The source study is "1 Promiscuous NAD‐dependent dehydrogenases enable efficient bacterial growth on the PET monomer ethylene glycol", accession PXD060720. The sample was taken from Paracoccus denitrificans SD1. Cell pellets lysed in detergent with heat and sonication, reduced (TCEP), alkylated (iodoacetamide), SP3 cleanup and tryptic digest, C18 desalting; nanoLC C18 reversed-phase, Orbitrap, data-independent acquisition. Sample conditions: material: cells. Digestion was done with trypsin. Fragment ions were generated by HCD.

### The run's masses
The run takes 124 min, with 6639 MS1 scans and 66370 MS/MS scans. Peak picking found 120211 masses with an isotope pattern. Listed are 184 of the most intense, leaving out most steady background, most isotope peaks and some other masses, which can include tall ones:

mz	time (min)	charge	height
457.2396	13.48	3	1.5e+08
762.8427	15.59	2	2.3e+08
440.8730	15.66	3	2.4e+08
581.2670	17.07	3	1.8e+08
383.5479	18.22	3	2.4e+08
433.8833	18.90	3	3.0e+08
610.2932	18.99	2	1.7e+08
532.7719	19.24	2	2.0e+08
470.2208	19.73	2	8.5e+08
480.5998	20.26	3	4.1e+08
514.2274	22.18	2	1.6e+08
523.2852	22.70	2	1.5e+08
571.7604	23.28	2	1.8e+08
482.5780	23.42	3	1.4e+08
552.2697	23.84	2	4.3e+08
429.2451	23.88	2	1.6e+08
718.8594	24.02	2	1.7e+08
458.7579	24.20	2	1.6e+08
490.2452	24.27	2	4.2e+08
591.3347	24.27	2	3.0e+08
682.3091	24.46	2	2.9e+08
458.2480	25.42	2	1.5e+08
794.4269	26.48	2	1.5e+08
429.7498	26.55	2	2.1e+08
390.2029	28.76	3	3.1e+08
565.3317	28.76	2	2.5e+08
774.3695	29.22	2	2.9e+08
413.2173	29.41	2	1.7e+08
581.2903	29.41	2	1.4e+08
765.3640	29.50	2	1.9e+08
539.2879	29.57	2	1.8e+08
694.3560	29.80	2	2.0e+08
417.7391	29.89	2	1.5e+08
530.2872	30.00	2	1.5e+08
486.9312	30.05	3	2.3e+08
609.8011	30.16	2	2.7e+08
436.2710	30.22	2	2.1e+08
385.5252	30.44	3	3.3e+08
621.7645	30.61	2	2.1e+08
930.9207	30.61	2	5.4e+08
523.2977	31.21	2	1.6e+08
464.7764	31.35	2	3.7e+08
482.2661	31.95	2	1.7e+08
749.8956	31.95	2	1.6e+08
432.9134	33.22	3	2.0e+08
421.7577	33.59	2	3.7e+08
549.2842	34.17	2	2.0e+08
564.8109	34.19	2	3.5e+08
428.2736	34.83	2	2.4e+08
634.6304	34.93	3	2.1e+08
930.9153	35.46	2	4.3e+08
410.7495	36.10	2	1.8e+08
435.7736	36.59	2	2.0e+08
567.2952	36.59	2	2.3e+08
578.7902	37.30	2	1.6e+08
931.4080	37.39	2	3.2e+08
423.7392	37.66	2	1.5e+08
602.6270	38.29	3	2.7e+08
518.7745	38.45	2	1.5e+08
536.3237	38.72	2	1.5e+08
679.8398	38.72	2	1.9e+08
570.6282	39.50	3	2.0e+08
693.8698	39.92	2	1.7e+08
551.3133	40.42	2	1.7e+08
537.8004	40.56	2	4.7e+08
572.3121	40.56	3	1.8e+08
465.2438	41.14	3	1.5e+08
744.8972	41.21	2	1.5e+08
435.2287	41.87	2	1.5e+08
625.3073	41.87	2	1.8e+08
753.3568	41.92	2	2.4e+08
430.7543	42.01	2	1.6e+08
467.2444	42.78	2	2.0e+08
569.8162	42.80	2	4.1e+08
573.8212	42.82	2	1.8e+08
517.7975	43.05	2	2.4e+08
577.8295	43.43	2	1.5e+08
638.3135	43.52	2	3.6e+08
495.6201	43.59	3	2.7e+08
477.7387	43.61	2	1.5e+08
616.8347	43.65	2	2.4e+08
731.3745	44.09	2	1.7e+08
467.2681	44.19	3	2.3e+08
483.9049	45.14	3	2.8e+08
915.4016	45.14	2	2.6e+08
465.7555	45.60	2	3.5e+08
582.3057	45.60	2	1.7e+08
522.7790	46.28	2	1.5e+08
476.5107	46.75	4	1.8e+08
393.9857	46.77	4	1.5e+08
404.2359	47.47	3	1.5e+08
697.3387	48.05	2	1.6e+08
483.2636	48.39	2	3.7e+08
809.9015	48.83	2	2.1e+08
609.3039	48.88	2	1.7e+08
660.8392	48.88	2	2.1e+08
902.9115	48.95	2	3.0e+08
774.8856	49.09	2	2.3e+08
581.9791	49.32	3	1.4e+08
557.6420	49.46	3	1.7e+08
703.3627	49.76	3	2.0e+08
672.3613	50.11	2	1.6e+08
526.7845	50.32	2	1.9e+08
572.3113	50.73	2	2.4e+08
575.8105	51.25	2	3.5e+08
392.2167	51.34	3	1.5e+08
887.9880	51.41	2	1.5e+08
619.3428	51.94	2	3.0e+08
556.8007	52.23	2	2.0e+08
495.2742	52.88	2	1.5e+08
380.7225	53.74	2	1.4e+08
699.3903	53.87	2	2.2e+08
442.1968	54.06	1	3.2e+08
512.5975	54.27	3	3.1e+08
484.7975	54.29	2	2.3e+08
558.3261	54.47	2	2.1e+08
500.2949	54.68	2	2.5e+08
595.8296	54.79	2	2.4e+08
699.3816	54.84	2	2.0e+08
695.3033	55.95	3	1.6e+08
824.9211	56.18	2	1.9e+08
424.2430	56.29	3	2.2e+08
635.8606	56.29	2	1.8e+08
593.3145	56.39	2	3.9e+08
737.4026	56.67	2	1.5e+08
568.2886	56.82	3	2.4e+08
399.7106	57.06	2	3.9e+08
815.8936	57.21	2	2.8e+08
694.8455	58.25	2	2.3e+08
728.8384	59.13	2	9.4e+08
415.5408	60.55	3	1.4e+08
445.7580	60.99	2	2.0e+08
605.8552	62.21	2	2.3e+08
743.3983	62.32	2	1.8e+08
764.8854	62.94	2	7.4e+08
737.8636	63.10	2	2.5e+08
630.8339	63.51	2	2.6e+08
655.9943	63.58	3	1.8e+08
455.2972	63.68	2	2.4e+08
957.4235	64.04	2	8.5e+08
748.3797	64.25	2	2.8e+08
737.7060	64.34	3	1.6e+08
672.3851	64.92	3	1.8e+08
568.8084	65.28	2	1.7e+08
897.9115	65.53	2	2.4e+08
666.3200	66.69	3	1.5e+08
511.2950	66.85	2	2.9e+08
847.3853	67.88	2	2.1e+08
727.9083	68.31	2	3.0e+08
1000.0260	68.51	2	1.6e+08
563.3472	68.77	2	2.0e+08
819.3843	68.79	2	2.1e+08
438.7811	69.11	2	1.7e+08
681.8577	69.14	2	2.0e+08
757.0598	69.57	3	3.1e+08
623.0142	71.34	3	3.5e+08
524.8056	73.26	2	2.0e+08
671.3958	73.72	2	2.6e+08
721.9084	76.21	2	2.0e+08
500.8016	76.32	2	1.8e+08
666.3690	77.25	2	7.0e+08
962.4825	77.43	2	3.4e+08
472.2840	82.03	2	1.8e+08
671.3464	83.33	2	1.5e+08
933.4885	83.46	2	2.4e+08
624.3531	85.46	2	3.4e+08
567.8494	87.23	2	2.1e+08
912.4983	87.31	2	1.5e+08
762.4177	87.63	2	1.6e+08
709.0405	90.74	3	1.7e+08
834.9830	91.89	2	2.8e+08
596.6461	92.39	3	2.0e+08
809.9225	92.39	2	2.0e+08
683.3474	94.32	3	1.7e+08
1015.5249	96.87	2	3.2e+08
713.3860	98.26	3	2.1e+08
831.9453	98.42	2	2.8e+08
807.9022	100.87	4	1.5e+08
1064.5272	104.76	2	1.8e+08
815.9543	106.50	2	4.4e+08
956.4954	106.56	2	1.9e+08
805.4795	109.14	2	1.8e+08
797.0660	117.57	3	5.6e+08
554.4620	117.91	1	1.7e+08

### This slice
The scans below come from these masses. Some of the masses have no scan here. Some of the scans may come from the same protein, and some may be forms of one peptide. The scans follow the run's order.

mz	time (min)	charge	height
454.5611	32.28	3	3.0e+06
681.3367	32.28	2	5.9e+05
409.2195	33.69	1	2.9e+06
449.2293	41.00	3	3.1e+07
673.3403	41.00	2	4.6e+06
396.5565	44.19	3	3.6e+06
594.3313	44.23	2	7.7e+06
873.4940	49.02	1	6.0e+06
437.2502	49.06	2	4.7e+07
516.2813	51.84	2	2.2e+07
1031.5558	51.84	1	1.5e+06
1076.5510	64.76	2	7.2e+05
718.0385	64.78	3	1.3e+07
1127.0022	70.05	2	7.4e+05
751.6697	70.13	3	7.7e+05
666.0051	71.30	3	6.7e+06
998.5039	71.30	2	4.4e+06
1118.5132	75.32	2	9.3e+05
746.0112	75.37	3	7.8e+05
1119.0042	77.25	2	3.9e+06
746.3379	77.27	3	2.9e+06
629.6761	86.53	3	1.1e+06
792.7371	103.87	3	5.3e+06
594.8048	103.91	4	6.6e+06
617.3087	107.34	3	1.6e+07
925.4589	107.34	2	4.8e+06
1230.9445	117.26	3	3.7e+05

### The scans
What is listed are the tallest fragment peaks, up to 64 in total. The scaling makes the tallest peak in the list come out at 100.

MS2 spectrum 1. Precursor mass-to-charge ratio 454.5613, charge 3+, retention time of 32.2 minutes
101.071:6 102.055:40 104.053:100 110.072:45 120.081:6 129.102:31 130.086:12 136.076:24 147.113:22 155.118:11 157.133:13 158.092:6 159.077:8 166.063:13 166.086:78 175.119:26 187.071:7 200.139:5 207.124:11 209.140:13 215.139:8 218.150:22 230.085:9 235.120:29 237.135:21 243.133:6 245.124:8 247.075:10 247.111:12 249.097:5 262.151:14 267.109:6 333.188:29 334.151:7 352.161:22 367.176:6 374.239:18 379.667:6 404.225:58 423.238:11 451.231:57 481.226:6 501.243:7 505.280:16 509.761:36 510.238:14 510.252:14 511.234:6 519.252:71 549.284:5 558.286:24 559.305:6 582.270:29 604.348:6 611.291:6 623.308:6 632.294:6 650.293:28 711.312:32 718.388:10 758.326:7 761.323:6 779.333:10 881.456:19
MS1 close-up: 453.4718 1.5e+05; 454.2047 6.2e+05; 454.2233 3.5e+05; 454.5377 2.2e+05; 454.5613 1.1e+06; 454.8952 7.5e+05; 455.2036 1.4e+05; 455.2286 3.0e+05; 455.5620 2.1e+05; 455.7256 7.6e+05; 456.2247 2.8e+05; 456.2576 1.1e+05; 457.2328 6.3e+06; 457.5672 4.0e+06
Annotation:
147.113	y1 +K
218.150	y2 +A
374.239	y4 +GV
505.280	y5 +M
604.348	y6 +V
718.388	y7 +N
881.456	y8 +Y
509.761	y9^2 +H
558.286	y10^2 +P
247.111	b2 +VM[+15.9949]
481.226	b4 +PH
758.326	b6 +YN
379.667	b6^2
129.102	y1-18
130.086	y1-17
200.139	y2-18
501.243	y9-17^2
611.291	internal PHYNV
104.053	M immonium
110.072	H immonium
136.076	Y immonium
Rank 1: VM[+15.9949]PHYNVMGVAK [very strong, 99%]
Probable co-eluting peptide: HVDVMEMDAASR, 3+, precursor 454.20. Ions: y1 175.119, b2 237.135, y2 262.151, y3 333.188, b3 352.161, y4 404.225, b4 451.231, y5 519.252, b5 582.270, y6 650.293, b6 711.312, y7 779.333

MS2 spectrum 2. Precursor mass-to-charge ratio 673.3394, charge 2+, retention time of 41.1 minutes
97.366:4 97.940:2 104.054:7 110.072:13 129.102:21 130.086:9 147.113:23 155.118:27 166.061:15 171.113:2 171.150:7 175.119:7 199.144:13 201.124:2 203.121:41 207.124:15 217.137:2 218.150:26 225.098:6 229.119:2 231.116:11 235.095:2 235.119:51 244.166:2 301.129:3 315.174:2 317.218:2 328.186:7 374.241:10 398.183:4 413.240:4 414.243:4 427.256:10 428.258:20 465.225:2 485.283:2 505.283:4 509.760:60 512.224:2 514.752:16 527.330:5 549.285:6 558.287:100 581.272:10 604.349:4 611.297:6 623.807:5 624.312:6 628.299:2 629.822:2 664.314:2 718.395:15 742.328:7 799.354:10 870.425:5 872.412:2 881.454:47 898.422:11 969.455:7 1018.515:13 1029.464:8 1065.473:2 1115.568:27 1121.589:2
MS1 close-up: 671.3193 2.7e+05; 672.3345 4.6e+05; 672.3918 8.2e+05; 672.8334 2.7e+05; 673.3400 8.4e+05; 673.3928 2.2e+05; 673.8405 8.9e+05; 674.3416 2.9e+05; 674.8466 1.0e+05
Relative to scan 1, this peptide measures about 16.00 Da lighter. The peaks in common include that scan's y2, y4, y5, y6, y7, y8, y9^2 and y10^2. Moved by the same mass: that scan's b2 to 231.116, b4 to 465.225, b6 to 742.328.
Annotation:
147.113	y1 +K
218.150	y2 +A
317.218	y3 +V
374.241	y4 +G
505.283	y5 +M
604.349	y6 +V
718.395	y7 +N
881.454	y8 +Y
1018.515	y9 +H
509.760	y9^2
1115.568	y10 +P
558.287	y10^2
623.807	y11^2 +M
231.116	b2 +VM
465.225	b4 +PH
742.328	b6 +YN
1029.464	b9 +VMG
129.102	y1-18
130.086	y1-17
201.124	y2-17
203.121	a2
171.113	internal VA
207.124	internal PH-28
235.119	internal PH
301.129	internal HY
398.183	internal PHY
512.224	internal PHYN
611.297	internal PHYNV
104.054	M immonium
110.072	H immonium
624.312	y11^2+i
Rank 1: VMPHYNVMGVAK [very strong, 99%]

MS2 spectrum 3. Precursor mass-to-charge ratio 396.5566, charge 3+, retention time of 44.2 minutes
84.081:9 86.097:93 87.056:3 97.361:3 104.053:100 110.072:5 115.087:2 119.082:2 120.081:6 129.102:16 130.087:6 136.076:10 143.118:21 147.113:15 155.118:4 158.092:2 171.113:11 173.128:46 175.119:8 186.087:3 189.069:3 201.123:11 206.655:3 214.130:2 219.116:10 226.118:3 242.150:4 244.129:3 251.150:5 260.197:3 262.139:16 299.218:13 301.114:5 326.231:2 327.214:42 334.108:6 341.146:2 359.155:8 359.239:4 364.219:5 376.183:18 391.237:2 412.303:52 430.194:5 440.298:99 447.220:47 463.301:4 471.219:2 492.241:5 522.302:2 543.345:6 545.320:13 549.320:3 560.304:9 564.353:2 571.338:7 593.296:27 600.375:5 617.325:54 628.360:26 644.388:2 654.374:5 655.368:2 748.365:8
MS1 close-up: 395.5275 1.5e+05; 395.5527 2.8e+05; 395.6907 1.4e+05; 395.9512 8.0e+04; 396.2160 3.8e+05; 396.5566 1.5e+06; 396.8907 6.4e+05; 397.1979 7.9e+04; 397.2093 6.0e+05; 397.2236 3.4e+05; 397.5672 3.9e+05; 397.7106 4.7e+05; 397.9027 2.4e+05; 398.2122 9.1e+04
Annotation:
147.113	y1 +K
262.139	y2 +D
376.183	y3 +N
447.220	y4 +A
560.304	y5 +L
617.325	y6 +G
748.365	y7 +M
214.130	b2 +RG
327.214	b3 +L
440.298	b4 +I
571.338	b5 +M
628.360	b6 +G
129.102	y1-18
130.087	y1-17
244.129	y2-18
359.155	y3-17
430.194	y4-17
299.218	a3
412.303	a4
543.345	a5
143.118	internal GL-28
158.092	internal AN-28
171.113	internal GL
186.087	internal AN
189.069	internal MG
242.150	internal GLA
301.114	internal AND
84.081	K-17 immonium
86.097	L/I immonium
87.056	N immonium
104.053	M immonium
Rank 1: RGLIMGLANDK [very strong, 99%]

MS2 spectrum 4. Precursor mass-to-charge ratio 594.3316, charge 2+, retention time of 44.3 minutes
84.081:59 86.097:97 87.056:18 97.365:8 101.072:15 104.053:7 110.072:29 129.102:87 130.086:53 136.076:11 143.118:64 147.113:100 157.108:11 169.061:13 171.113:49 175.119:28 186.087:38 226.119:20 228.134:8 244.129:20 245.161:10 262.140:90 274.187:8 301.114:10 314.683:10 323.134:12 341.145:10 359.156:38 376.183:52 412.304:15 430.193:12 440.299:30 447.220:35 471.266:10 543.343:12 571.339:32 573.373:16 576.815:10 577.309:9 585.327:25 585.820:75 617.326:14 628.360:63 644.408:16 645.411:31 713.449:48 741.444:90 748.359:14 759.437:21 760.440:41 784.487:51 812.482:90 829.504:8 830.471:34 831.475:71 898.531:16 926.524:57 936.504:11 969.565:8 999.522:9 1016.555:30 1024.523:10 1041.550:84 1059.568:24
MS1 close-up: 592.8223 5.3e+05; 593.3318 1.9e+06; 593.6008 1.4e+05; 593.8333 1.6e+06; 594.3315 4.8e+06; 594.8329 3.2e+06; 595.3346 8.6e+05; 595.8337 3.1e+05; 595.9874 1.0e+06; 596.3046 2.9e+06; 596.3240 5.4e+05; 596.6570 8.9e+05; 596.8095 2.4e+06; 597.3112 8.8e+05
The same neutral mass as scan 3, at another charge and at about the same time. The peaks in common include scan 3's b5, b6, y1, y2, y3, y4, y6 and y7.
Annotation:
147.113	y1 +K
262.140	y2 +D
376.183	y3 +N
447.220	y4 +A
617.326	y6 +GL
748.359	y7 +M
440.299	b4
571.339	b5 +M
628.360	b6 +G
314.683	b6^2
741.444	b7 +L
812.482	b8 +A
926.524	b9 +N
1041.550	b10 +D
129.102	y1-18
130.086	y1-17
244.129	y2-18
359.156	y3-17
430.193	y4-17
1024.523	b10-17
412.304	a4
543.343	a5
713.449	a7
784.487	a8
898.531	a9
585.327	prec-18^2
585.820	prec-17^2
143.118	internal GL-28
171.113	internal GL
186.087	internal AN
301.114	internal AND
84.081	K-17 immonium
86.097	L/I immonium
87.056	N immonium
104.053	M immonium
Rank 1: RGLIMGLANDK [very strong, 99%]

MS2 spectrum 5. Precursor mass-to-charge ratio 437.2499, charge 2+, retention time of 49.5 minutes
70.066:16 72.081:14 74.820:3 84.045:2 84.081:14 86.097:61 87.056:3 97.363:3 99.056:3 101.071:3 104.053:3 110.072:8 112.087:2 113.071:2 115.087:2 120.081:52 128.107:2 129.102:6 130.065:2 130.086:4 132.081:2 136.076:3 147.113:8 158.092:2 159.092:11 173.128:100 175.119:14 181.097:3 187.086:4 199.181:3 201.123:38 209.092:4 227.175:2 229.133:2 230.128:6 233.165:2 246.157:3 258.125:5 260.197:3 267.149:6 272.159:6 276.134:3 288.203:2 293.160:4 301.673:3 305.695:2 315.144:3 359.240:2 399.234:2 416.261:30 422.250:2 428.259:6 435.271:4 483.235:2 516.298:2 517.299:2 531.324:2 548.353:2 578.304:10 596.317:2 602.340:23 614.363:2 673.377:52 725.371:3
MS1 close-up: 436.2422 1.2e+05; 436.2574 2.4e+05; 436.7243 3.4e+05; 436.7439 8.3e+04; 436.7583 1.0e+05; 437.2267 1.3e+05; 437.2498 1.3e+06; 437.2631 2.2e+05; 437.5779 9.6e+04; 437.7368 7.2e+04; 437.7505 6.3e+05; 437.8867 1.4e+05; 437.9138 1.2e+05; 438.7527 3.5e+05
Annotation:
175.119	y1 +R
246.157	y2 +A
359.240	y3 +I
416.261	y4 +G
602.340	y5 +W
301.673	y5^2
673.377	y6 +A
201.123	b2 +SI
272.159	b3 +A
158.092	y1-17
399.234	y4-17
293.160	y5-17^2
173.128	a2
230.128	internal AW-28
258.125	internal AW
315.144	internal AWG
86.097	L/I immonium
112.087	R-17 immonium
159.092	W immonium
Rank 1: SIAWGIAR [very strong, 99%]

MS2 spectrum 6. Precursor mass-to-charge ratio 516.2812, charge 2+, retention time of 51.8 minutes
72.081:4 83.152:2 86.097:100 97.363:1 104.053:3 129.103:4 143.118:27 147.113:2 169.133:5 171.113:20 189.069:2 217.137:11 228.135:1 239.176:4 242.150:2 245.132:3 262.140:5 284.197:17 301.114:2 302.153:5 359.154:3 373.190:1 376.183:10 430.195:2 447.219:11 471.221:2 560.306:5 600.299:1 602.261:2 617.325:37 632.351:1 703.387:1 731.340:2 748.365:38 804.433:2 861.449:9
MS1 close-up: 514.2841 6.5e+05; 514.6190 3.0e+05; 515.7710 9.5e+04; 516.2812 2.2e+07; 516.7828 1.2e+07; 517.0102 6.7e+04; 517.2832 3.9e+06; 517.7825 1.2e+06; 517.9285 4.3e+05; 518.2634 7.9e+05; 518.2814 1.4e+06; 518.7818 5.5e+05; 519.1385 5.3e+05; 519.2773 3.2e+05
Compared with scan 3, the neutral mass is about 156.10 Da lighter. The peaks in common include that scan's y1, y2, y3, y4, y5, y6 and y7. Moved by the same mass: scan 3's b3 to 171.113 (b2 here), b4 to 284.197 (b3 here).
Annotation:
147.113	y1 +K
262.140	y2 +D
376.183	y3 +N
447.219	y4 +A
560.306	y5 +L
617.325	y6 +G
748.365	y7 +M
861.449	y8 +I
171.113	b2 +GL
284.197	b3 +I
129.103	y1-18
359.154	y3-17
430.195	y4-17
600.299	y6-17
731.340	y7-17
143.118	a2
189.069	internal MG
217.137	internal IM-28
242.150	internal GLA
245.132	internal IM
301.114	internal AND
302.153	internal IMG
373.190	internal MGLA
86.097	L/I immonium
104.053	M immonium
Rank 1: GLIMGLANDK [very strong, 99%]

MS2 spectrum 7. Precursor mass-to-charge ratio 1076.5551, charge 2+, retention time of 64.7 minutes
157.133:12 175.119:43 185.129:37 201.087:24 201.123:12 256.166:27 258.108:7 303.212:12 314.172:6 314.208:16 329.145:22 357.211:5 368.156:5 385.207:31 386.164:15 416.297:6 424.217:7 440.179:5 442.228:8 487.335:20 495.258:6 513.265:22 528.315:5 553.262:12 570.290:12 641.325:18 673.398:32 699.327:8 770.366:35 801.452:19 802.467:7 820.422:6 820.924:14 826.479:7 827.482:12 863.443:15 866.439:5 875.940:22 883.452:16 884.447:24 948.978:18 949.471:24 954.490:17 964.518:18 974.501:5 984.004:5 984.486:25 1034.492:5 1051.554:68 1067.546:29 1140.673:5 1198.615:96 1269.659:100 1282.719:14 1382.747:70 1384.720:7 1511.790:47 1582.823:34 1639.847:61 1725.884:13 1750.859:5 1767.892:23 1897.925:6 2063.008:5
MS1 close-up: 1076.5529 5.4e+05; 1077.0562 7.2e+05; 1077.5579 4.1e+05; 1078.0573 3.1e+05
Annotation:
175.119	y1 +R
303.212	y2 +K
416.297	y3 +L
487.335	y4 +A
673.398	y6 +GE
801.452	y7 +Q
964.518	y8 +Y
1051.554	y9 +S
1198.615	y10 +F
1269.659	y11 +A
1382.747	y12 +L
1511.790	y13 +E
1582.823	y14 +A
1639.847	y15 +G
820.422	y15^2
1767.892	y16 +Q
884.447	y16^2
948.978	y17^2 +E
984.486	y18^2 +A
185.129	b2 +AL
256.166	b3 +A
385.207	b4 +E
513.265	b5 +Q
570.290	b6 +G
641.325	b7 +A
770.366	b8 +E
883.452	b9 +L
954.490	b10 +A
1750.859	y16-17
875.940	y16-17^2
495.258	b5-18
553.262	b6-17
157.133	a2
357.211	a4
1067.546	prec-18^2
201.087	internal AE
258.108	internal EQ
314.172	internal LAE
329.145	internal AEQ
386.164	internal AEQG
442.228	internal LAEQ
949.471	y17^2+i
Rank 1: ALAEQGAELAFSYQGEALKR [very strong, 99%]

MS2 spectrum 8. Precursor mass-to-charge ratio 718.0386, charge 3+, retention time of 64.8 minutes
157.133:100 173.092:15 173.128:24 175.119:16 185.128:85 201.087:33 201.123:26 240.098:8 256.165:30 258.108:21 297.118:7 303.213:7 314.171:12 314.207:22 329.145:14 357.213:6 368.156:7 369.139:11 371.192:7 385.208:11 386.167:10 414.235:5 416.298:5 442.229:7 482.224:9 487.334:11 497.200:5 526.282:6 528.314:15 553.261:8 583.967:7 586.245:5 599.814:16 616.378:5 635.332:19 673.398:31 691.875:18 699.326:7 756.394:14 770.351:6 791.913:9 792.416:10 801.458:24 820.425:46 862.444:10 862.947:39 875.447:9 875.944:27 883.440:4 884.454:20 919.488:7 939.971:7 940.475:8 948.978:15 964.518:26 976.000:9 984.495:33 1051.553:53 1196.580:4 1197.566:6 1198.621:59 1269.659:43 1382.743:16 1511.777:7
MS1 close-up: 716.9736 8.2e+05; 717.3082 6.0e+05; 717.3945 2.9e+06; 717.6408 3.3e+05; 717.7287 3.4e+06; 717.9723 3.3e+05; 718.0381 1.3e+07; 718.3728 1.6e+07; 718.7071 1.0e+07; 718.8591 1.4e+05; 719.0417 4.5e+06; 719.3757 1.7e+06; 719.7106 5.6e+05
Same neutral mass as scan 7, at another charge and at about the same time. The peaks in common include scan 7's y10, y11, y12, y13, y15^2, y16^2, y17^2 and y18^2.
Annotation:
175.119	y1 +R
303.213	y2 +K
416.298	y3 +L
487.334	y4 +A
616.378	y5 +E
673.398	y6 +G
801.458	y7 +Q
964.518	y8 +Y
1051.553	y9 +S
526.282	y9^2
1198.621	y10 +F
599.814	y10^2
1269.659	y11 +A
635.332	y11^2
1382.743	y12 +L
691.875	y12^2
1511.777	y13 +E
756.394	y13^2
791.913	y14^2 +A
820.425	y15^2 +G
884.454	y16^2 +Q
948.978	y17^2 +E
984.495	y18^2 +A
185.128	b2 +AL
256.165	b3 +A
385.208	b4 +E
875.447	y16-18^2
875.944	y16-17^2
939.971	y17-18^2
553.261	b6-17
157.133	a2
357.213	a4
173.092	internal AE-28
201.087	internal AE
240.098	internal EQ-18
258.108	internal EQ
314.171	internal LAE
329.145	internal AEQ
371.192	internal GAEL
386.167	internal AEQG
442.229	internal LAEQ
792.416	y14^2+i
940.475	y17-18^2+i
Rank 1: ALAEQGAELAFSYQGEALKR [very strong, 99%]

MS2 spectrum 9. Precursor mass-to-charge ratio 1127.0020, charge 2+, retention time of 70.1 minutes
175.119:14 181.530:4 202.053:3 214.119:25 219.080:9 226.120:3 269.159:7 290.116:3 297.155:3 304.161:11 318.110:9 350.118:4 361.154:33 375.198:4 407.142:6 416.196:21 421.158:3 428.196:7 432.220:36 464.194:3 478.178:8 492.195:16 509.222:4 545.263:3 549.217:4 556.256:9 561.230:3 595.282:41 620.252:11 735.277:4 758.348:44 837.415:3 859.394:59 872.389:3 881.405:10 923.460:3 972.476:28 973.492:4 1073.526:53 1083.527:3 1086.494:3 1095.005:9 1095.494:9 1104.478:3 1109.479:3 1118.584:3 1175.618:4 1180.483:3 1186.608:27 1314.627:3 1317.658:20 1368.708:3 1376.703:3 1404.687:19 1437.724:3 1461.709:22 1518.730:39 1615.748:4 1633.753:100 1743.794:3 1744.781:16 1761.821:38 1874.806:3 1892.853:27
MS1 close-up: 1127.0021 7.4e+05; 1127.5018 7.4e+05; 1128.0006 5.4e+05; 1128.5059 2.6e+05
Annotation:
175.119	y1 +R
304.161	y2 +E
375.198	y3 +A
432.220	y4 +G
595.282	y5 +Y
758.348	y6 +Y
859.394	y7 +T
972.476	y8 +L
1073.526	y9 +T
1186.608	y10 +L
1317.658	y11 +M
1404.687	y12 +S
1461.709	y13 +G
1518.730	y14 +G
1633.753	y15 +N[+0.9840]
1761.821	y16 +Q
881.405	y16^2
1892.853	y17 +M
214.119	b3 +AAA
361.154	b4 +M[+15.9949]
492.195	b5 +M
620.252	b6 +Q
735.277	b7 +N[+0.9840]
1180.483	b12
1615.748	y15-18
1743.794	y16-18
1744.781	y16-17
297.155	b4-64
428.196	b5-64
556.256	b6-64
1095.005	prec-64^2
219.080	internal AM[+15.9949]
290.116	internal AAM[+15.9949]
350.118	internal AM[+15.9949]M
407.142	internal M[+15.9949]MQ
421.158	internal AAM[+15.9949]M
478.178	internal AM[+15.9949]MQ
Rank 1: AAAM[+15.9949]MQN[+0.9840]GGSMLTLTYYGAER [very strong, 99%]

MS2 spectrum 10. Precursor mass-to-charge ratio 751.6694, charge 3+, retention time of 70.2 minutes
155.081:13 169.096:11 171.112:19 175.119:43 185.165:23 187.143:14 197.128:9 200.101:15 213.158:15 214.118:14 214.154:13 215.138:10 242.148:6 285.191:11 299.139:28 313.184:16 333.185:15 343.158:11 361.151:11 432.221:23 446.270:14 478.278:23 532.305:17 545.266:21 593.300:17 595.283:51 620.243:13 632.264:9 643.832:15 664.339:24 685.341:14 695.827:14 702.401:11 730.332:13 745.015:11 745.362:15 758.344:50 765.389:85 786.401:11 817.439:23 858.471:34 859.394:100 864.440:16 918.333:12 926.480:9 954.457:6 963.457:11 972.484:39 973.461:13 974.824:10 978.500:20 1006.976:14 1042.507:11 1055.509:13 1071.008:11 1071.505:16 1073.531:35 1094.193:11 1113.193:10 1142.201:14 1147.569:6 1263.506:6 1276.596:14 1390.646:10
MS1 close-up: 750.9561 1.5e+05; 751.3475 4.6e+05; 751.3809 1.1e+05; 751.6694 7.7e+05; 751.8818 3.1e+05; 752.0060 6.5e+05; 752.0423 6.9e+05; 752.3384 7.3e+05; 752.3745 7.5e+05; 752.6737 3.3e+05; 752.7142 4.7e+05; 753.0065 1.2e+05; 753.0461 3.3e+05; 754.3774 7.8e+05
The same neutral mass as scan 9, in a different charge state and at about the same time. The peaks in common include scan 9's b6, y1, y4, y5, y6, y7, y8 and y9.
Annotation:
175.119	y1 +R
432.221	y4 +GAE
595.283	y5 +Y
758.344	y6 +Y
859.394	y7 +T
972.484	y8 +L
1073.531	y9 +T
214.118	b3 +AAA
361.151	b4 +M[+15.9949]
620.243	b6 +MQ
954.457	y8-18
1055.509	y9-18
918.333	b10-18
1263.506	b13-18
Rank 1: AAAM[+15.9949]MQN[+0.9840]GGSMLTLTYYGAER [moderate, 80%] / AAAMM[+15.9949]QN[+0.9840]GGSMLTLTYYGAER [very weak, 10%]

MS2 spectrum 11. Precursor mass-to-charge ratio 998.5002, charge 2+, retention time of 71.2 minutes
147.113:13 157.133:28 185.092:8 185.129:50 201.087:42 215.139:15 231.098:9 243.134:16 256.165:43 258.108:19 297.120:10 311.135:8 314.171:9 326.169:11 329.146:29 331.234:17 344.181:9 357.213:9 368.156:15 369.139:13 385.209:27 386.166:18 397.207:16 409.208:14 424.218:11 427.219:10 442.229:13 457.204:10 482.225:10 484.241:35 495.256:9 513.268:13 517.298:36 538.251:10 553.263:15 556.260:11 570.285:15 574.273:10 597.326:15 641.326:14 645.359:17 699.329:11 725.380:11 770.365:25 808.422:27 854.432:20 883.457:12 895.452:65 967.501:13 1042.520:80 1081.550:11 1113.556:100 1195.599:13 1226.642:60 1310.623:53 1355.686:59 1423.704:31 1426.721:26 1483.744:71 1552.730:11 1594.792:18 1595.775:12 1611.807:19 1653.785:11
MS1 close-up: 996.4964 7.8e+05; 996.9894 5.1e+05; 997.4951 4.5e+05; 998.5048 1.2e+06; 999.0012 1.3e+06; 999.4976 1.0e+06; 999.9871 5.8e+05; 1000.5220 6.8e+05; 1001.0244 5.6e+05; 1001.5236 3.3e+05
Compared with scan 8, this peptide measures about 156.11 Da lighter. Recurring here: scan 8's b2, b3 and b4. Shifted by that mass: that scan's y4 to 331.234 (y3 here), y6 to 517.298 (y5 here), y7 to 645.359 (y6 here), y8 to 808.422 (y7 here), y9 to 895.452 (y8 here).
Annotation:
147.113	y1 +K
331.234	y3 +AL
517.298	y5 +GE
645.359	y6 +Q
808.422	y7 +Y
895.452	y8 +S
1042.520	y9 +F
1113.556	y10 +A
1226.642	y11 +L
1355.686	y12 +E
1426.721	y13 +A
1483.744	y14 +G
1611.807	y15 +Q
185.129	b2 +AL
256.165	b3 +A
385.209	b4 +E
513.268	b5 +Q
570.285	b6 +G
641.326	b7 +A
770.365	b8 +E
883.457	b9 +L
495.256	b5-18
553.263	b6-17
157.133	a2
357.213	a4
201.087	internal AE
215.139	internal EL-28
243.134	internal EL
258.108	internal EQ
311.135	internal AEQ-18
314.171	internal LAE
329.146	internal AEQ
386.166	internal AEQG
442.229	internal LAEQ
Rank 1: ALAEQGAELAFSYQGEALK [very strong, 99%]

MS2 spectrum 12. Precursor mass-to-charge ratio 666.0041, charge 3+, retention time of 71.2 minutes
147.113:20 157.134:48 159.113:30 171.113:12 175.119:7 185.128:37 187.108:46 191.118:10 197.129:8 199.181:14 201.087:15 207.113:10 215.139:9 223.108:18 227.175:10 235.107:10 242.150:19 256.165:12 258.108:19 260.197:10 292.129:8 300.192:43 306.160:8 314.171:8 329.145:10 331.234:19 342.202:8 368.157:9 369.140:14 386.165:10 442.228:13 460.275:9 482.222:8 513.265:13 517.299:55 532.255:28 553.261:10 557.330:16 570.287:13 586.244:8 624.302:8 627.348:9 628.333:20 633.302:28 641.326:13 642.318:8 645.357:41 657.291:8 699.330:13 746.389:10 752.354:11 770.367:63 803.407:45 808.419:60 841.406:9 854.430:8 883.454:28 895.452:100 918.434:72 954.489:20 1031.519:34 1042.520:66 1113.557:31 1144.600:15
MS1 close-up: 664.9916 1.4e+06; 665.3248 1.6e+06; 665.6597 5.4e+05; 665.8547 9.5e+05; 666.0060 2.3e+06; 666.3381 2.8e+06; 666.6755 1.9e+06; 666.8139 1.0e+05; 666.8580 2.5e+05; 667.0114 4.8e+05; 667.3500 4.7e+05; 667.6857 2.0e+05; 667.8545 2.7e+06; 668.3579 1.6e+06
The same neutral mass as scan 11, in a different charge state and at about the same time. Shared peaks include that scan's y1, y3, y5, y6, y7, y8, y9 and y10.
Annotation:
147.113	y1 +K
260.197	y2 +L
331.234	y3 +A
460.275	y4 +E
517.299	y5 +G
645.357	y6 +Q
808.419	y7 +Y
895.452	y8 +S
1042.520	y9 +F
1113.557	y10 +A
185.128	b2 +AL
256.165	b3 +A
513.265	b5 +EQ
570.287	b6 +G
641.326	b7 +A
770.367	b8 +E
883.454	b9 +L
954.489	b10 +A
627.348	y6-18
628.333	y6-17
553.261	b6-17
624.302	b7-17
752.354	b8-18
157.134	a2
201.087	internal AE
207.113	internal FS-28
235.107	internal FS
258.108	internal EQ
292.129	internal YQ
314.171	internal LAE
329.145	internal AEQ
386.165	internal AEQG
442.228	internal LAEQ
Rank 1: ALAEQGAELAFSYQGEALK [very strong, 99%]

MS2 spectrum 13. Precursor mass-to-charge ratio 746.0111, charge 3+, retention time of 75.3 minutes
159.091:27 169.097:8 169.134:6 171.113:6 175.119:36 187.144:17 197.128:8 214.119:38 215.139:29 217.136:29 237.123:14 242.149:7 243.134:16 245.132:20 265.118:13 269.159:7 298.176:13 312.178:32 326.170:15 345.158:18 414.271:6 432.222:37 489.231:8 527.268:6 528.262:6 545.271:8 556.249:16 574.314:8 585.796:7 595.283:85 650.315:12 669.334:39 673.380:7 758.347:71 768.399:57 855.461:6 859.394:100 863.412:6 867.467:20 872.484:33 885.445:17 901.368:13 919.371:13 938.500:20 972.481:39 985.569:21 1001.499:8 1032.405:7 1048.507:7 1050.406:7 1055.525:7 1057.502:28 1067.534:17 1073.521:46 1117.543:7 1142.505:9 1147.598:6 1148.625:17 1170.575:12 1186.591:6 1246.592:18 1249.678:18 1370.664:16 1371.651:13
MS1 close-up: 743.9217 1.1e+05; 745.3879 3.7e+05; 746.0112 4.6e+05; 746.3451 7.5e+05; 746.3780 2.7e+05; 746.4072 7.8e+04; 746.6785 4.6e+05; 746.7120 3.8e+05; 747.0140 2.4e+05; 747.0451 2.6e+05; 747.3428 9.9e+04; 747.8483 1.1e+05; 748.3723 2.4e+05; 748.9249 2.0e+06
Relative to scan 9, this peptide measures about 16.98 Da lighter. The peaks in common include scan 9's y1, y4, y5, y6, y7, y8, y9 and y10.
Annotation:
175.119	y1 +R
432.222	y4 +GAE
595.283	y5 +Y
758.347	y6 +Y
859.394	y7 +T
972.481	y8 +L
1073.521	y9 +T
1186.591	y10 +L
214.119	b3 +AAA
345.158	b4 +M
919.371	b10
1050.406	b11 +M
1055.525	y9-18
528.262	y9-18^2
650.315	y11-18^2
901.368	b10-18
1032.405	b11-18
187.144	internal LT-28
197.128	internal LT-18
215.139	internal LT
217.136	internal ML-28
237.123	internal TY-28
245.132	internal ML
265.118	internal TY
Rank 1: AAAMMQNGGSMLTLTYYGAER [very strong, 99%]

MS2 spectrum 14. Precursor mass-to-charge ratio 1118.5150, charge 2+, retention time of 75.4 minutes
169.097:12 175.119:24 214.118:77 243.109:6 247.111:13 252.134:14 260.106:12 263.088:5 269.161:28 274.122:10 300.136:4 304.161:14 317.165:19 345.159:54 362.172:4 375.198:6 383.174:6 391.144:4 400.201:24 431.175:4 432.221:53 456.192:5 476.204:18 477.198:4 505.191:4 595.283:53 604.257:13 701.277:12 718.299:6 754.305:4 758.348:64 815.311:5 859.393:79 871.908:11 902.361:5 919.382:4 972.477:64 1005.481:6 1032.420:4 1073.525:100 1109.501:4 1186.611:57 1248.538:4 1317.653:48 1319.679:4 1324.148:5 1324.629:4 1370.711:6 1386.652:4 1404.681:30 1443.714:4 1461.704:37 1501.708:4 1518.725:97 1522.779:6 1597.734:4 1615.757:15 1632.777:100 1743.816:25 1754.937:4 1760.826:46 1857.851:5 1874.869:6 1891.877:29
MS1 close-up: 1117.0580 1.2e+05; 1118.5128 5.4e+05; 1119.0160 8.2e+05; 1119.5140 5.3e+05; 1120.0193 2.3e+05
Same neutral mass as scan 13, at another charge and at about the same time. Shared peaks include scan 13's y1, y4, y5, y6, y7, y8, y9 and y10.
Annotation:
175.119	y1 +R
304.161	y2 +E
375.198	y3 +A
432.221	y4 +G
595.283	y5 +Y
758.348	y6 +Y
859.393	y7 +T
972.477	y8 +L
1073.525	y9 +T
1186.611	y10 +L
1317.653	y11 +M
1404.681	y12 +S
1461.704	y13 +G
1518.725	y14 +G
1632.777	y15 +N
1760.826	y16 +Q
1891.877	y17 +M
214.118	b3 +AAA
345.159	b4 +M
476.204	b5 +M
604.257	b6 +Q
718.299	b7 +N
919.382	b10 +GGS
1501.708	y14-17
871.908	y16-18^2
701.277	b7-17
815.311	b9-17
317.165	a4
1109.501	prec-18^2
243.109	internal QN
260.106	internal MQ
263.088	internal MM
274.122	internal AAM
391.144	internal MMQ
505.191	internal MMQN
Rank 1: AAAMMQNGGSMLTLTYYGAER [very strong, 99%]

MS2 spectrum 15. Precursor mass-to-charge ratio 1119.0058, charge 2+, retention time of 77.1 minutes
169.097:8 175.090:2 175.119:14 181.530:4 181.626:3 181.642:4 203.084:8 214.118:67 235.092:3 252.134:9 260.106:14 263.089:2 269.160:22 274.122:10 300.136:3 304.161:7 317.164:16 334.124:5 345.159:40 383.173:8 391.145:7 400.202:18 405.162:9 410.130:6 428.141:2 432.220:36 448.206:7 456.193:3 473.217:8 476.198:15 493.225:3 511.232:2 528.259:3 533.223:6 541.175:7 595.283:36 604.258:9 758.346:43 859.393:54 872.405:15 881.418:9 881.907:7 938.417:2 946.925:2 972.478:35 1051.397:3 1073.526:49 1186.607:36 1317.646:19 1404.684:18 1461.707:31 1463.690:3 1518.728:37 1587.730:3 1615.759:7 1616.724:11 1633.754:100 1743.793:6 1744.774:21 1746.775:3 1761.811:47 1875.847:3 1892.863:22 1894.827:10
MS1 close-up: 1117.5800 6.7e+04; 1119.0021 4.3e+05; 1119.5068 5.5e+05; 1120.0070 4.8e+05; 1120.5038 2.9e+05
Relative to scan 14, the neutral mass is about 0.98 Da heavier. The peaks in common include that scan's y7, y8, y9, y10, y11, y12, y13 and y14. Moved by the same mass: that scan's y15 to 1633.754, y16 to 1761.811, y17 to 1892.863.
Annotation:
175.119	y1 +R
304.161	y2 +E
432.220	y4 +GA
595.283	y5 +Y
758.346	y6 +Y
859.393	y7 +T
972.478	y8 +L
1073.526	y9 +T
1186.607	y10 +L
1317.646	y11 +M
1404.684	y12 +S
1461.707	y13 +G
1518.728	y14 +G
1633.754	y15 +N[+0.9840]
1761.811	y16 +Q
1892.863	y17 +M
946.925	y17^2
214.118	b3 +AAA
345.159	b4 +M
476.198	b5 +M
604.258	b6 +Q
1051.397	b11
1616.724	y15-17
1743.793	y16-18
1744.774	y16-17
872.405	y16-18^2
938.417	y17-17^2
317.164	a4
448.206	a5
175.090	internal AM-28
203.084	internal AM
235.092	internal MM-28
260.106	internal MQ
263.089	internal MM
274.122	internal AAM
334.124	internal AMM
391.145	internal MMQ
405.162	internal AAMM
Rank 1: AAAMMQN[+0.9840]GGSMLTLTYYGAER [very strong, 99%]

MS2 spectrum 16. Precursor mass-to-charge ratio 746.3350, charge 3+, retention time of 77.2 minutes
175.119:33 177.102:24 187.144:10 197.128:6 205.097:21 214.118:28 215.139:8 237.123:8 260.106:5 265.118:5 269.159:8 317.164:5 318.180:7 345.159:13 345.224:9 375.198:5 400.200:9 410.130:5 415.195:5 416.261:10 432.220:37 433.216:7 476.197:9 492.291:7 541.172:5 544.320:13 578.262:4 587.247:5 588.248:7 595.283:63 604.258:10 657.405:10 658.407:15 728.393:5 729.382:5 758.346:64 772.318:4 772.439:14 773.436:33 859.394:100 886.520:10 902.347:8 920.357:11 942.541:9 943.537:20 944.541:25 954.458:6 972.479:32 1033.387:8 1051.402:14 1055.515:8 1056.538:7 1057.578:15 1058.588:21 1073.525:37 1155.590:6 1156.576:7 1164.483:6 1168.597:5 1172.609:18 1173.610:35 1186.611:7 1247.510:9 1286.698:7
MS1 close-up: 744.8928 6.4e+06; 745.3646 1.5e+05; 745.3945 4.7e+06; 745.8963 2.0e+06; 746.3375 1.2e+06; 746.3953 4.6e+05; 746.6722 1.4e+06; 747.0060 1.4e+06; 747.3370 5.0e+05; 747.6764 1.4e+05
The same neutral mass as scan 15, in a different charge state and at about the same time. Recurring here: that scan's y1, y4, y5, y6, y7, y8, y9 and y10.
Annotation:
175.119	y1 +R
375.198	y3 +AE
432.220	y4 +G
595.283	y5 +Y
758.346	y6 +Y
859.394	y7 +T
972.479	y8 +L
1073.525	y9 +T
1186.611	y10 +L
214.118	b3 +AAA
345.159	b4 +M
476.197	b5 +M
604.258	b6 +Q
920.357	b10
1051.402	b11 +M
1164.483	b12 +L
415.195	y4-17
578.262	y5-17
954.458	y8-18
1055.515	y9-18
1168.597	y10-18
902.347	b10-18
1033.387	b11-18
1247.510	b13-18
317.164	a4
187.144	internal LT-28
197.128	internal LT-18
215.139	internal LT
237.123	internal TY-28
260.106	internal MQ
265.118	internal TY
Rank 1: AAAMMQN[+0.9840]GGSMLTLTYYGAER [strong, 85%] / other [very weak, 15%]

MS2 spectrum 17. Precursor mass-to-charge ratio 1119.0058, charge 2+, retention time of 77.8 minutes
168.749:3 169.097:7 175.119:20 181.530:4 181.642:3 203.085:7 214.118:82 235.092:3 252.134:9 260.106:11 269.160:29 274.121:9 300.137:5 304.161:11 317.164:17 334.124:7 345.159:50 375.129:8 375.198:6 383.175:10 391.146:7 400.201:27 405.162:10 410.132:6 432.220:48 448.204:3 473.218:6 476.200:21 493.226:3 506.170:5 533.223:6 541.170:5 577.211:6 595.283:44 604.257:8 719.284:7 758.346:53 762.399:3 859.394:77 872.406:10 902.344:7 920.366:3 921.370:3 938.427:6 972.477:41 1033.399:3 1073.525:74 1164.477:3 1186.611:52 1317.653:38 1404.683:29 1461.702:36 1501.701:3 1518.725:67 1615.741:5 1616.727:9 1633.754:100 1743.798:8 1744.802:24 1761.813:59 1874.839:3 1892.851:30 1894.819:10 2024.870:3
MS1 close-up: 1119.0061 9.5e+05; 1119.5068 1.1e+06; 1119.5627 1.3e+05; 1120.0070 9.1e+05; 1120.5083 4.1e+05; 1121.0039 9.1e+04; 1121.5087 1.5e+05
The same precursor as scan 15. Shared peaks include that scan's y10, y11, y12, y13, y14, y15, y16 and y17.
Annotation:
175.119	y1 +R
304.161	y2 +E
375.198	y3 +A
432.220	y4 +G
595.283	y5 +Y
758.346	y6 +Y
859.394	y7 +T
972.477	y8 +L
1073.525	y9 +T
1186.611	y10 +L
1317.653	y11 +M
1404.683	y12 +S
1461.702	y13 +G
1518.725	y14 +G
1633.754	y15 +N[+0.9840]
1761.813	y16 +Q
1892.851	y17 +M
214.118	b3 +AAA
345.159	b4 +M
476.200	b5 +M
604.257	b6 +Q
719.284	b7 +N[+0.9840]
920.366	b10 +GGS
1164.477	b12 +ML
1501.701	y14-17
1615.741	y15-18
1616.727	y15-17
1743.798	y16-18
872.406	y16-18^2
1874.839	y17-18
902.344	b10-18
1033.399	b11-18
317.164	a4
448.204	a5
203.085	internal AM
260.106	internal MQ
274.121	internal AAM
334.124	internal AMM
391.146	internal MMQ
405.162	internal AAMM
506.170	internal MMQN[+0.9840]
921.370	b10+i
Rank 1: AAAMMQN[+0.9840]GGSMLTLTYYGAER [very strong, 99%]

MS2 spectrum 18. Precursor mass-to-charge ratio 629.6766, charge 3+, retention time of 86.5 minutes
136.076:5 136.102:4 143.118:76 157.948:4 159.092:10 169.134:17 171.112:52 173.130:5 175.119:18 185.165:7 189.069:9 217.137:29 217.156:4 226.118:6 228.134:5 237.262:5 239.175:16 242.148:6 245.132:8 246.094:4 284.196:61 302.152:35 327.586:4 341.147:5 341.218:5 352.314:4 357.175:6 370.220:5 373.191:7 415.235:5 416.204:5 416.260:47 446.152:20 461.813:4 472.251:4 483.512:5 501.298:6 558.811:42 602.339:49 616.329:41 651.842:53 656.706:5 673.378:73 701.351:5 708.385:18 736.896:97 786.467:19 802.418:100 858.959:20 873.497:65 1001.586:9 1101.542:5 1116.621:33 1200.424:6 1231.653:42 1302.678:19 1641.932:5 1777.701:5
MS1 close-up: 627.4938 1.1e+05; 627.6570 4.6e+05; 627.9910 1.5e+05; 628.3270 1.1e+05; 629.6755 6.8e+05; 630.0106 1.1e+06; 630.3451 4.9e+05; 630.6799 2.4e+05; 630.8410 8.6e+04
Against scan 6, the neutral mass is about 855.46 Da heavier. The peaks in common include that scan's b2 and b3. Shifted by that mass: that scan's y3 to 1231.653 (y11 here), y4 to 1302.678 (y12 here).
Annotation:
175.119	y1 +R
416.260	y4 +GIA
602.339	y5 +W
673.378	y6 +A
786.467	y7 +I
873.497	y8 +S
1001.586	y9 +K
501.298	y9^2
1116.621	y10 +D
558.811	y10^2
1231.653	y11 +N[+0.9840]
616.329	y11^2
1302.678	y12 +A
651.842	y12^2
708.385	y13^2 +L
736.896	y14^2 +G
802.418	y15^2 +M
858.959	y16^2 +I
171.112	b2 +GL
284.196	b3 +I
415.235	b4 +M
472.251	b5 +G
143.118	a2
189.069	internal MG
217.137	internal IM-28
242.148	internal GLA
245.132	internal IM
302.152	internal IMG
357.175	internal GLAN[+0.9840]
373.191	internal MGLA
159.092	W immonium
Rank 1: GLIMGLAN[+0.9840]DKSIAWGIAR [very strong, 99%]

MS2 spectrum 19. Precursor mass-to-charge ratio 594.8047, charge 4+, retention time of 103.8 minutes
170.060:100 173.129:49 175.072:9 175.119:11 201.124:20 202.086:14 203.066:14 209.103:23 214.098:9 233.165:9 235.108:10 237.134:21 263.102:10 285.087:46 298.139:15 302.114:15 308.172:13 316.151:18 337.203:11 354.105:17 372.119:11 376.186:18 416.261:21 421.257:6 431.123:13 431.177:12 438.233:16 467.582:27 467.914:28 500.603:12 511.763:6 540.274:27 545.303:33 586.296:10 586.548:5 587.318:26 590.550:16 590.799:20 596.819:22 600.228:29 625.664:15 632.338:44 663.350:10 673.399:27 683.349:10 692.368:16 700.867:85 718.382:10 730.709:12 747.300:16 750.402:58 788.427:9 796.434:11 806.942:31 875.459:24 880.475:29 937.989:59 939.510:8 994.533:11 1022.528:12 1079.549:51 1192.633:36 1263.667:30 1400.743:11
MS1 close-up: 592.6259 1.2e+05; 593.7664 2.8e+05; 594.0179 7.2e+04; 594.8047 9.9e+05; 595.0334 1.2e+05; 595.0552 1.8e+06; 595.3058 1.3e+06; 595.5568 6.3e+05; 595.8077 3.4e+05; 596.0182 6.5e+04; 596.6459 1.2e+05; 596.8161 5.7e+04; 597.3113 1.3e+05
Annotation:
175.119	y1 +R
416.261	y3 +QL
545.303	y4 +E
673.399	y5 +K
337.203	y5^2
788.427	y6 +D
875.459	y7 +S
438.233	y7^2
1022.528	y8 +F
511.763	y8^2
1079.549	y9 +G
540.274	y9^2
1192.633	y10 +I
596.819	y10^2
1263.667	y11 +A
632.338	y11^2
700.867	y12^2 +H
467.582	y12^3
750.402	y13^2 +V
500.603	y13^3
806.942	y14^2 +I
880.475	y15^2 +F
587.318	y15^3
937.989	y16^2 +D
625.664	y16^3
994.533	y17^2 +L
663.350	y17^3
692.368	y18^3 +S
730.709	y19^3 +D
302.114	b2 +WD
590.550	prec-17^4
173.129	internal SL-28
175.072	internal DS-28
201.124	internal SL
203.066	internal DS
209.103	internal HA
235.108	internal FS
237.134	internal VH
263.102	internal DF
298.139	internal DSL-18
308.172	internal VHA
316.151	internal DSL
376.186	internal LDF
421.257	internal IVHA
431.177	internal DSLD
467.914	y12^3+i
590.799	prec-17^4+i
Rank 1: WDSLDFIVHAIGFSDKEQLR [very strong, 99%]

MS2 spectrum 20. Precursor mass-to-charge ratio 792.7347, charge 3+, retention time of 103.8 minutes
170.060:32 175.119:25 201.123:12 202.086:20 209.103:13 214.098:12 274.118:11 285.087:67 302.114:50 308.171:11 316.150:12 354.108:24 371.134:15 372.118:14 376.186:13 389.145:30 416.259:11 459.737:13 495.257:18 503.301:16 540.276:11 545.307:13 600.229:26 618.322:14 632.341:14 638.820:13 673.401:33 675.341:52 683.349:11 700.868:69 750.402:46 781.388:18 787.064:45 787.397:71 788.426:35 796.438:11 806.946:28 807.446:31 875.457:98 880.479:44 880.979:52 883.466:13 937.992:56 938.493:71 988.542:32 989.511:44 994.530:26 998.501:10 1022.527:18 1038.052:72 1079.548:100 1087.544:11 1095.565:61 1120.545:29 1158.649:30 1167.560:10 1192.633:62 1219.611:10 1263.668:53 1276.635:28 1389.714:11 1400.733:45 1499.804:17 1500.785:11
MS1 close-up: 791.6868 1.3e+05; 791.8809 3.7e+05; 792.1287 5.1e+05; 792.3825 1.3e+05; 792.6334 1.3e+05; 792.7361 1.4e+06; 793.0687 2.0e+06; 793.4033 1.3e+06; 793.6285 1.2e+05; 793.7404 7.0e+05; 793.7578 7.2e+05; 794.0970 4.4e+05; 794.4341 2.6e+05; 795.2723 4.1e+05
The same neutral mass as scan 19, in a different charge state and at about the same time. Shared peaks include scan 19's y11, y11^2, y12^2, y13^2, y14^2, y15^2, y16^2 and y17^2.
Annotation:
175.119	y1 +R
416.259	y3 +QL
545.307	y4 +E
673.401	y5 +K
788.426	y6 +D
875.457	y7 +S
1022.527	y8 +F
1079.548	y9 +G
540.276	y9^2
1192.633	y10 +I
1263.668	y11 +A
632.341	y11^2
1400.733	y12 +H
700.868	y12^2
1499.804	y13 +V
750.402	y13^2
806.946	y14^2 +I
880.479	y15^2 +F
937.992	y16^2 +D
994.530	y17^2 +L
1038.052	y18^2 +S
1095.565	y19^2 +D
302.114	b2 +WD
389.145	b3 +S
371.134	b3-18
274.118	a2
787.064	prec-17^3
201.123	internal SL
209.103	internal HA
308.171	internal VHA
316.150	internal DSL
376.186	internal LDF
787.397	prec-17^3+i
807.446	y14^2+i
880.979	y15^2+i
938.493	y16^2+i
Rank 1: WDSLDFIVHAIGFSDKEQLR [very strong, 99%]

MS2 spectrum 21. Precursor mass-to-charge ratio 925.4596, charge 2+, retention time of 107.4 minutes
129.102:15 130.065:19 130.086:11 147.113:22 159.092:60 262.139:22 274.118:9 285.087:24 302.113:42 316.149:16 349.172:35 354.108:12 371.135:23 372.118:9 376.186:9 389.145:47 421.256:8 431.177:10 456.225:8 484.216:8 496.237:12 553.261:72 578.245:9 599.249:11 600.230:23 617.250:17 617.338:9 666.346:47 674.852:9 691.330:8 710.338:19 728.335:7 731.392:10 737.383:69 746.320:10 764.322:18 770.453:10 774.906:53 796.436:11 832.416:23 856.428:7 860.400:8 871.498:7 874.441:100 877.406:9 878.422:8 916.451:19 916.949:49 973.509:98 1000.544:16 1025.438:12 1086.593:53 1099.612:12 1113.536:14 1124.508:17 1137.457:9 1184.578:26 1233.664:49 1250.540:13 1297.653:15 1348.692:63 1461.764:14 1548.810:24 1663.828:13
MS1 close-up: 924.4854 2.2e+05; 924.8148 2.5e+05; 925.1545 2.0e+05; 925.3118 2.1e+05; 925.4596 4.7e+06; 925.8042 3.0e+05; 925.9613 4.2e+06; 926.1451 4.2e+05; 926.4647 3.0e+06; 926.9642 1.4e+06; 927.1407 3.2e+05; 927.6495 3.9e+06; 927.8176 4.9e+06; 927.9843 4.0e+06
Compared with scan 20, the neutral mass is about 526.28 Da lighter. Shared peaks include scan 20's b2 and b3. Shifted by that mass: scan 20's y7 to 349.172 (y3 here), y8 to 496.237 (y4 here), y9 to 553.261 (y5 here), y10 to 666.346 (y6 here), y11 to 737.383 (y7 here).
Annotation:
147.113	y1 +K
262.139	y2 +D
349.172	y3 +S
496.237	y4 +F
553.261	y5 +G
666.346	y6 +I
737.383	y7 +A
874.441	y8 +H
973.509	y9 +V
1086.593	y10 +I
1233.664	y11 +F
617.338	y11^2
1348.692	y12 +D
674.852	y12^2
1461.764	y13 +L
731.392	y13^2
1548.810	y14 +S
774.906	y14^2
1663.828	y15 +D
832.416	y15^2
302.113	b2 +WD
389.145	b3 +S
617.250	b5 +LD
764.322	b6 +F
877.406	b7 +I
1113.536	b9 +VH
1184.578	b10 +A
1297.653	b11 +I
129.102	y1-18
130.086	y1-17
856.428	y8-18
371.135	b3-18
484.216	b4-18
599.249	b5-18
746.320	b6-18
274.118	a2
916.451	prec-18^2
916.949	prec-17^2
316.149	internal DSL
376.186	internal LDF
421.256	internal IVHA
431.177	internal DSLD
159.092	W immonium
Rank 1: WDSLDFIVHAIGFSDK [very strong, 99%]

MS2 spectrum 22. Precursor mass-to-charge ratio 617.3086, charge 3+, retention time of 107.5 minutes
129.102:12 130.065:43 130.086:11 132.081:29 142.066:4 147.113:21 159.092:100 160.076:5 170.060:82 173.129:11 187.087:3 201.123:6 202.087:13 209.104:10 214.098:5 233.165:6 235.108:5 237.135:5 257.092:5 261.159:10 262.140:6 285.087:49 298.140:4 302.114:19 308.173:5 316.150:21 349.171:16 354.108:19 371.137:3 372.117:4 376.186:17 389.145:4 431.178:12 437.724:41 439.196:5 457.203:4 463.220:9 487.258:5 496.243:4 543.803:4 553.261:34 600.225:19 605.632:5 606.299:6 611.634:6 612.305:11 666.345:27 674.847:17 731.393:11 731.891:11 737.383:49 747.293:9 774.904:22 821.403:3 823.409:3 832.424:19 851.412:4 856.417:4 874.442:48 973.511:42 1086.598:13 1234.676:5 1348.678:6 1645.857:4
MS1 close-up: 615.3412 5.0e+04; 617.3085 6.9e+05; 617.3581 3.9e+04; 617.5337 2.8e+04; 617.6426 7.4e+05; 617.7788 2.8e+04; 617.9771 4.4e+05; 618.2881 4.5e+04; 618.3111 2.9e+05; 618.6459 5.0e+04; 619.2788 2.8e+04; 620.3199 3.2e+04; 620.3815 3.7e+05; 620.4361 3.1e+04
The same neutral mass as scan 21, at another charge and at about the same time. Recurring here: scan 21's y8, y9, y10, y12, y12^2, y13^2, y14^2 and y15^2.
Annotation:
147.113	y1 +K
262.140	y2 +D
349.171	y3 +S
496.243	y4 +F
553.261	y5 +G
666.345	y6 +I
737.383	y7 +A
874.442	y8 +H
437.724	y8^2
973.511	y9 +V
487.258	y9^2
1086.598	y10 +I
543.803	y10^2
1348.678	y12 +DF
674.847	y12^2
731.393	y13^2 +L
774.904	y14^2 +S
832.424	y15^2 +D
302.114	b2 +WD
389.145	b3 +S
129.102	y1-18
130.086	y1-17
823.409	y15-18^2
371.137	b3-18
611.634	prec-17^3
173.129	internal SL-28
201.123	internal SL
209.104	internal HA
233.165	internal FI-28
235.108	internal FS
237.135	internal VH
261.159	internal FI
298.140	internal DSL-18
308.173	internal VHA
316.150	internal DSL
376.186	internal LDF
431.178	internal DSLD
463.220	internal SLDF
159.092	W immonium
731.891	y13^2+i
Rank 1: WDSLDFIVHAIGFSDK [very strong, 99%]

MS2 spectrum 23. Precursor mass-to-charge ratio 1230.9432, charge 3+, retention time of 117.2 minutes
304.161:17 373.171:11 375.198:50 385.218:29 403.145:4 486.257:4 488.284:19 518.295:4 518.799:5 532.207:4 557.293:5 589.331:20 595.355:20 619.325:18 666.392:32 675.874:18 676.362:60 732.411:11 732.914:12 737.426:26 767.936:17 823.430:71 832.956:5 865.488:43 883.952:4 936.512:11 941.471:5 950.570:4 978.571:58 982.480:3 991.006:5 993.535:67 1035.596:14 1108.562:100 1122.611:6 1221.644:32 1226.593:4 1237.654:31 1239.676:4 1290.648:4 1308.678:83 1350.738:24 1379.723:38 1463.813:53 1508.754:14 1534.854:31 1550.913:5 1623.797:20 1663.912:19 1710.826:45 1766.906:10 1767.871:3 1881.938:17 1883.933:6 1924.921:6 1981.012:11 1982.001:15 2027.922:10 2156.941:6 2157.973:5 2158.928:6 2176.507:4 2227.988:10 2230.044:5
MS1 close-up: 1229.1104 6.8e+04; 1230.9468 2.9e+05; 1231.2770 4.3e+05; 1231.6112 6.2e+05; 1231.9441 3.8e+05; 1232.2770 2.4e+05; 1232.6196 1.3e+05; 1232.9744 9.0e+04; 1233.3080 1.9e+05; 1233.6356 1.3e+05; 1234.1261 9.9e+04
Annotation:
304.161	y2 +ER
375.198	y3 +A
488.284	y4 +I
589.331	y5 +T
676.362	y6 +S
823.430	y7 +F
936.512	y8 +L
993.535	y9 +G
1108.562	y10 +D
1221.644	y11 +I
1308.678	y12 +S
1379.723	y13 +A
1508.754	y14 +E
1623.797	y15 +D
1710.826	y16 +S
1924.921	y18 +DV
2027.922	y19 +C
2156.941	y20 +E
2227.988	y21 +A
1767.871	y34^2
385.218	b3 +RVE
595.355	b5 +PL
666.392	b6 +A
737.426	b7 +A
865.488	b8 +Q
978.571	b9 +I
1035.596	b10 +G
518.295	b10^2
1122.611	b11 +S
1237.654	b12 +D
619.325	b12^2
1350.738	b13 +L
675.874	b13^2
1463.813	b14 +L
732.411	b14^2
1534.854	b15 +A
767.936	b15^2
1663.912	b16 +E
1766.906	b17 +C
883.952	b17^2
1881.938	b18 +D
941.471	b18^2
1981.012	b19 +V
991.006	b19^2
982.480	b19-17^2
1226.593	b24-18^2
373.171	internal IGSD
403.145	internal SDEA
732.914	b14^2+i
1982.001	b19+i
Rank 1: RVEPLAAQIGSDLLAECDVSDEASIDGLFSTIAER [strong, 90%]

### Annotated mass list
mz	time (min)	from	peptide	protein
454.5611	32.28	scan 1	VM[+15.9949]PHYNVMGVAK	Enoyl-[acyl-carrier-protein] reductase [NADH] (A1B0C5)
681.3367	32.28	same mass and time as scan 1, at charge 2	VM[+15.9949]PHYNVMGVAK	Enoyl-[acyl-carrier-protein] reductase [NADH] (A1B0C5)
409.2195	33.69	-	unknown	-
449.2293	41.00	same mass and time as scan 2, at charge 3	VMPHYNVMGVAK	Enoyl-[acyl-carrier-protein] reductase [NADH] (A1B0C5)
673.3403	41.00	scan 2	VMPHYNVMGVAK	Enoyl-[acyl-carrier-protein] reductase [NADH] (A1B0C5)
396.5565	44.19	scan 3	RGLIMGLANDK	Enoyl-[acyl-carrier-protein] reductase [NADH] (A1B0C5)
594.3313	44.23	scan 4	RGLIMGLANDK	Enoyl-[acyl-carrier-protein] reductase [NADH] (A1B0C5)
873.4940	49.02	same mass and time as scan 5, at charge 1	SIAWGIAR	Enoyl-[acyl-carrier-protein] reductase [NADH] (A1B0C5)
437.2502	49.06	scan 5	SIAWGIAR	Enoyl-[acyl-carrier-protein] reductase [NADH] (A1B0C5)
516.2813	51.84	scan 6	GLIMGLANDK	Enoyl-[acyl-carrier-protein] reductase [NADH] (A1B0C5)
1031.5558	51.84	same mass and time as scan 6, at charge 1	GLIMGLANDK	Enoyl-[acyl-carrier-protein] reductase [NADH] (A1B0C5)
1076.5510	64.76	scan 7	ALAEQGAELAFSYQGEALKR	Enoyl-[acyl-carrier-protein] reductase [NADH] (A1B0C5)
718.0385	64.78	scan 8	ALAEQGAELAFSYQGEALKR	Enoyl-[acyl-carrier-protein] reductase [NADH] (A1B0C5)
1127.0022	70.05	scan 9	AAAM[+15.9949]MQN[+0.9840]GGSMLTLTYYGAER	Enoyl-[acyl-carrier-protein] reductase [NADH] (A1B0C5)
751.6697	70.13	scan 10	AAAM[+15.9949]MQN[+0.9840]GGSMLTLTYYGAER (site uncertain)	Enoyl-[acyl-carrier-protein] reductase [NADH] (A1B0C5)
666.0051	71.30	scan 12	ALAEQGAELAFSYQGEALK	Enoyl-[acyl-carrier-protein] reductase [NADH] (A1B0C5)
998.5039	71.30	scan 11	ALAEQGAELAFSYQGEALK	Enoyl-[acyl-carrier-protein] reductase [NADH] (A1B0C5)
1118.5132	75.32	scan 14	AAAMMQNGGSMLTLTYYGAER	Enoyl-[acyl-carrier-protein] reductase [NADH] (A1B0C5)
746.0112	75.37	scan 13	AAAMMQNGGSMLTLTYYGAER	Enoyl-[acyl-carrier-protein] reductase [NADH] (A1B0C5)
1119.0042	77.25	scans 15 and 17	AAAMMQN[+0.9840]GGSMLTLTYYGAER	Enoyl-[acyl-carrier-protein] reductase [NADH] (A1B0C5)
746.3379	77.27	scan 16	AAAMMQN[+0.9840]GGSMLTLTYYGAER	Enoyl-[acyl-carrier-protein] reductase [NADH] (A1B0C5)
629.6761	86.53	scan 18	GLIMGLAN[+0.9840]DKSIAWGIAR	Enoyl-[acyl-carrier-protein] reductase [NADH] (A1B0C5)
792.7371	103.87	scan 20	WDSLDFIVHAIGFSDKEQLR	Enoyl-[acyl-carrier-protein] reductase [NADH] (A1B0C5)
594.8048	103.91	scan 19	WDSLDFIVHAIGFSDKEQLR	Enoyl-[acyl-carrier-protein] reductase [NADH] (A1B0C5)
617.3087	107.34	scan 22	WDSLDFIVHAIGFSDK	Enoyl-[acyl-carrier-protein] reductase [NADH] (A1B0C5)
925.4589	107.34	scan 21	WDSLDFIVHAIGFSDK	Enoyl-[acyl-carrier-protein] reductase [NADH] (A1B0C5)
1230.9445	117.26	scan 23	RVEPLAAQIGSDLLAECDVSDEASIDGLFSTIAER	Enoyl-[acyl-carrier-protein] reductase [NADH] (A1B0C5)

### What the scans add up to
- Scans 1, 2, 3, 4, 5, 6, 7, 8, 9, 10, 11, 12, 13, 14, 15, 16, 17, 18, 19, 20, 21, 22 and 23: 11 peptides of Enoyl-[acyl-carrier-protein] reductase [NADH] (Pden_0857, A1B0C5). These scans cover residues 14-107 and 136-168 of its 275 residues.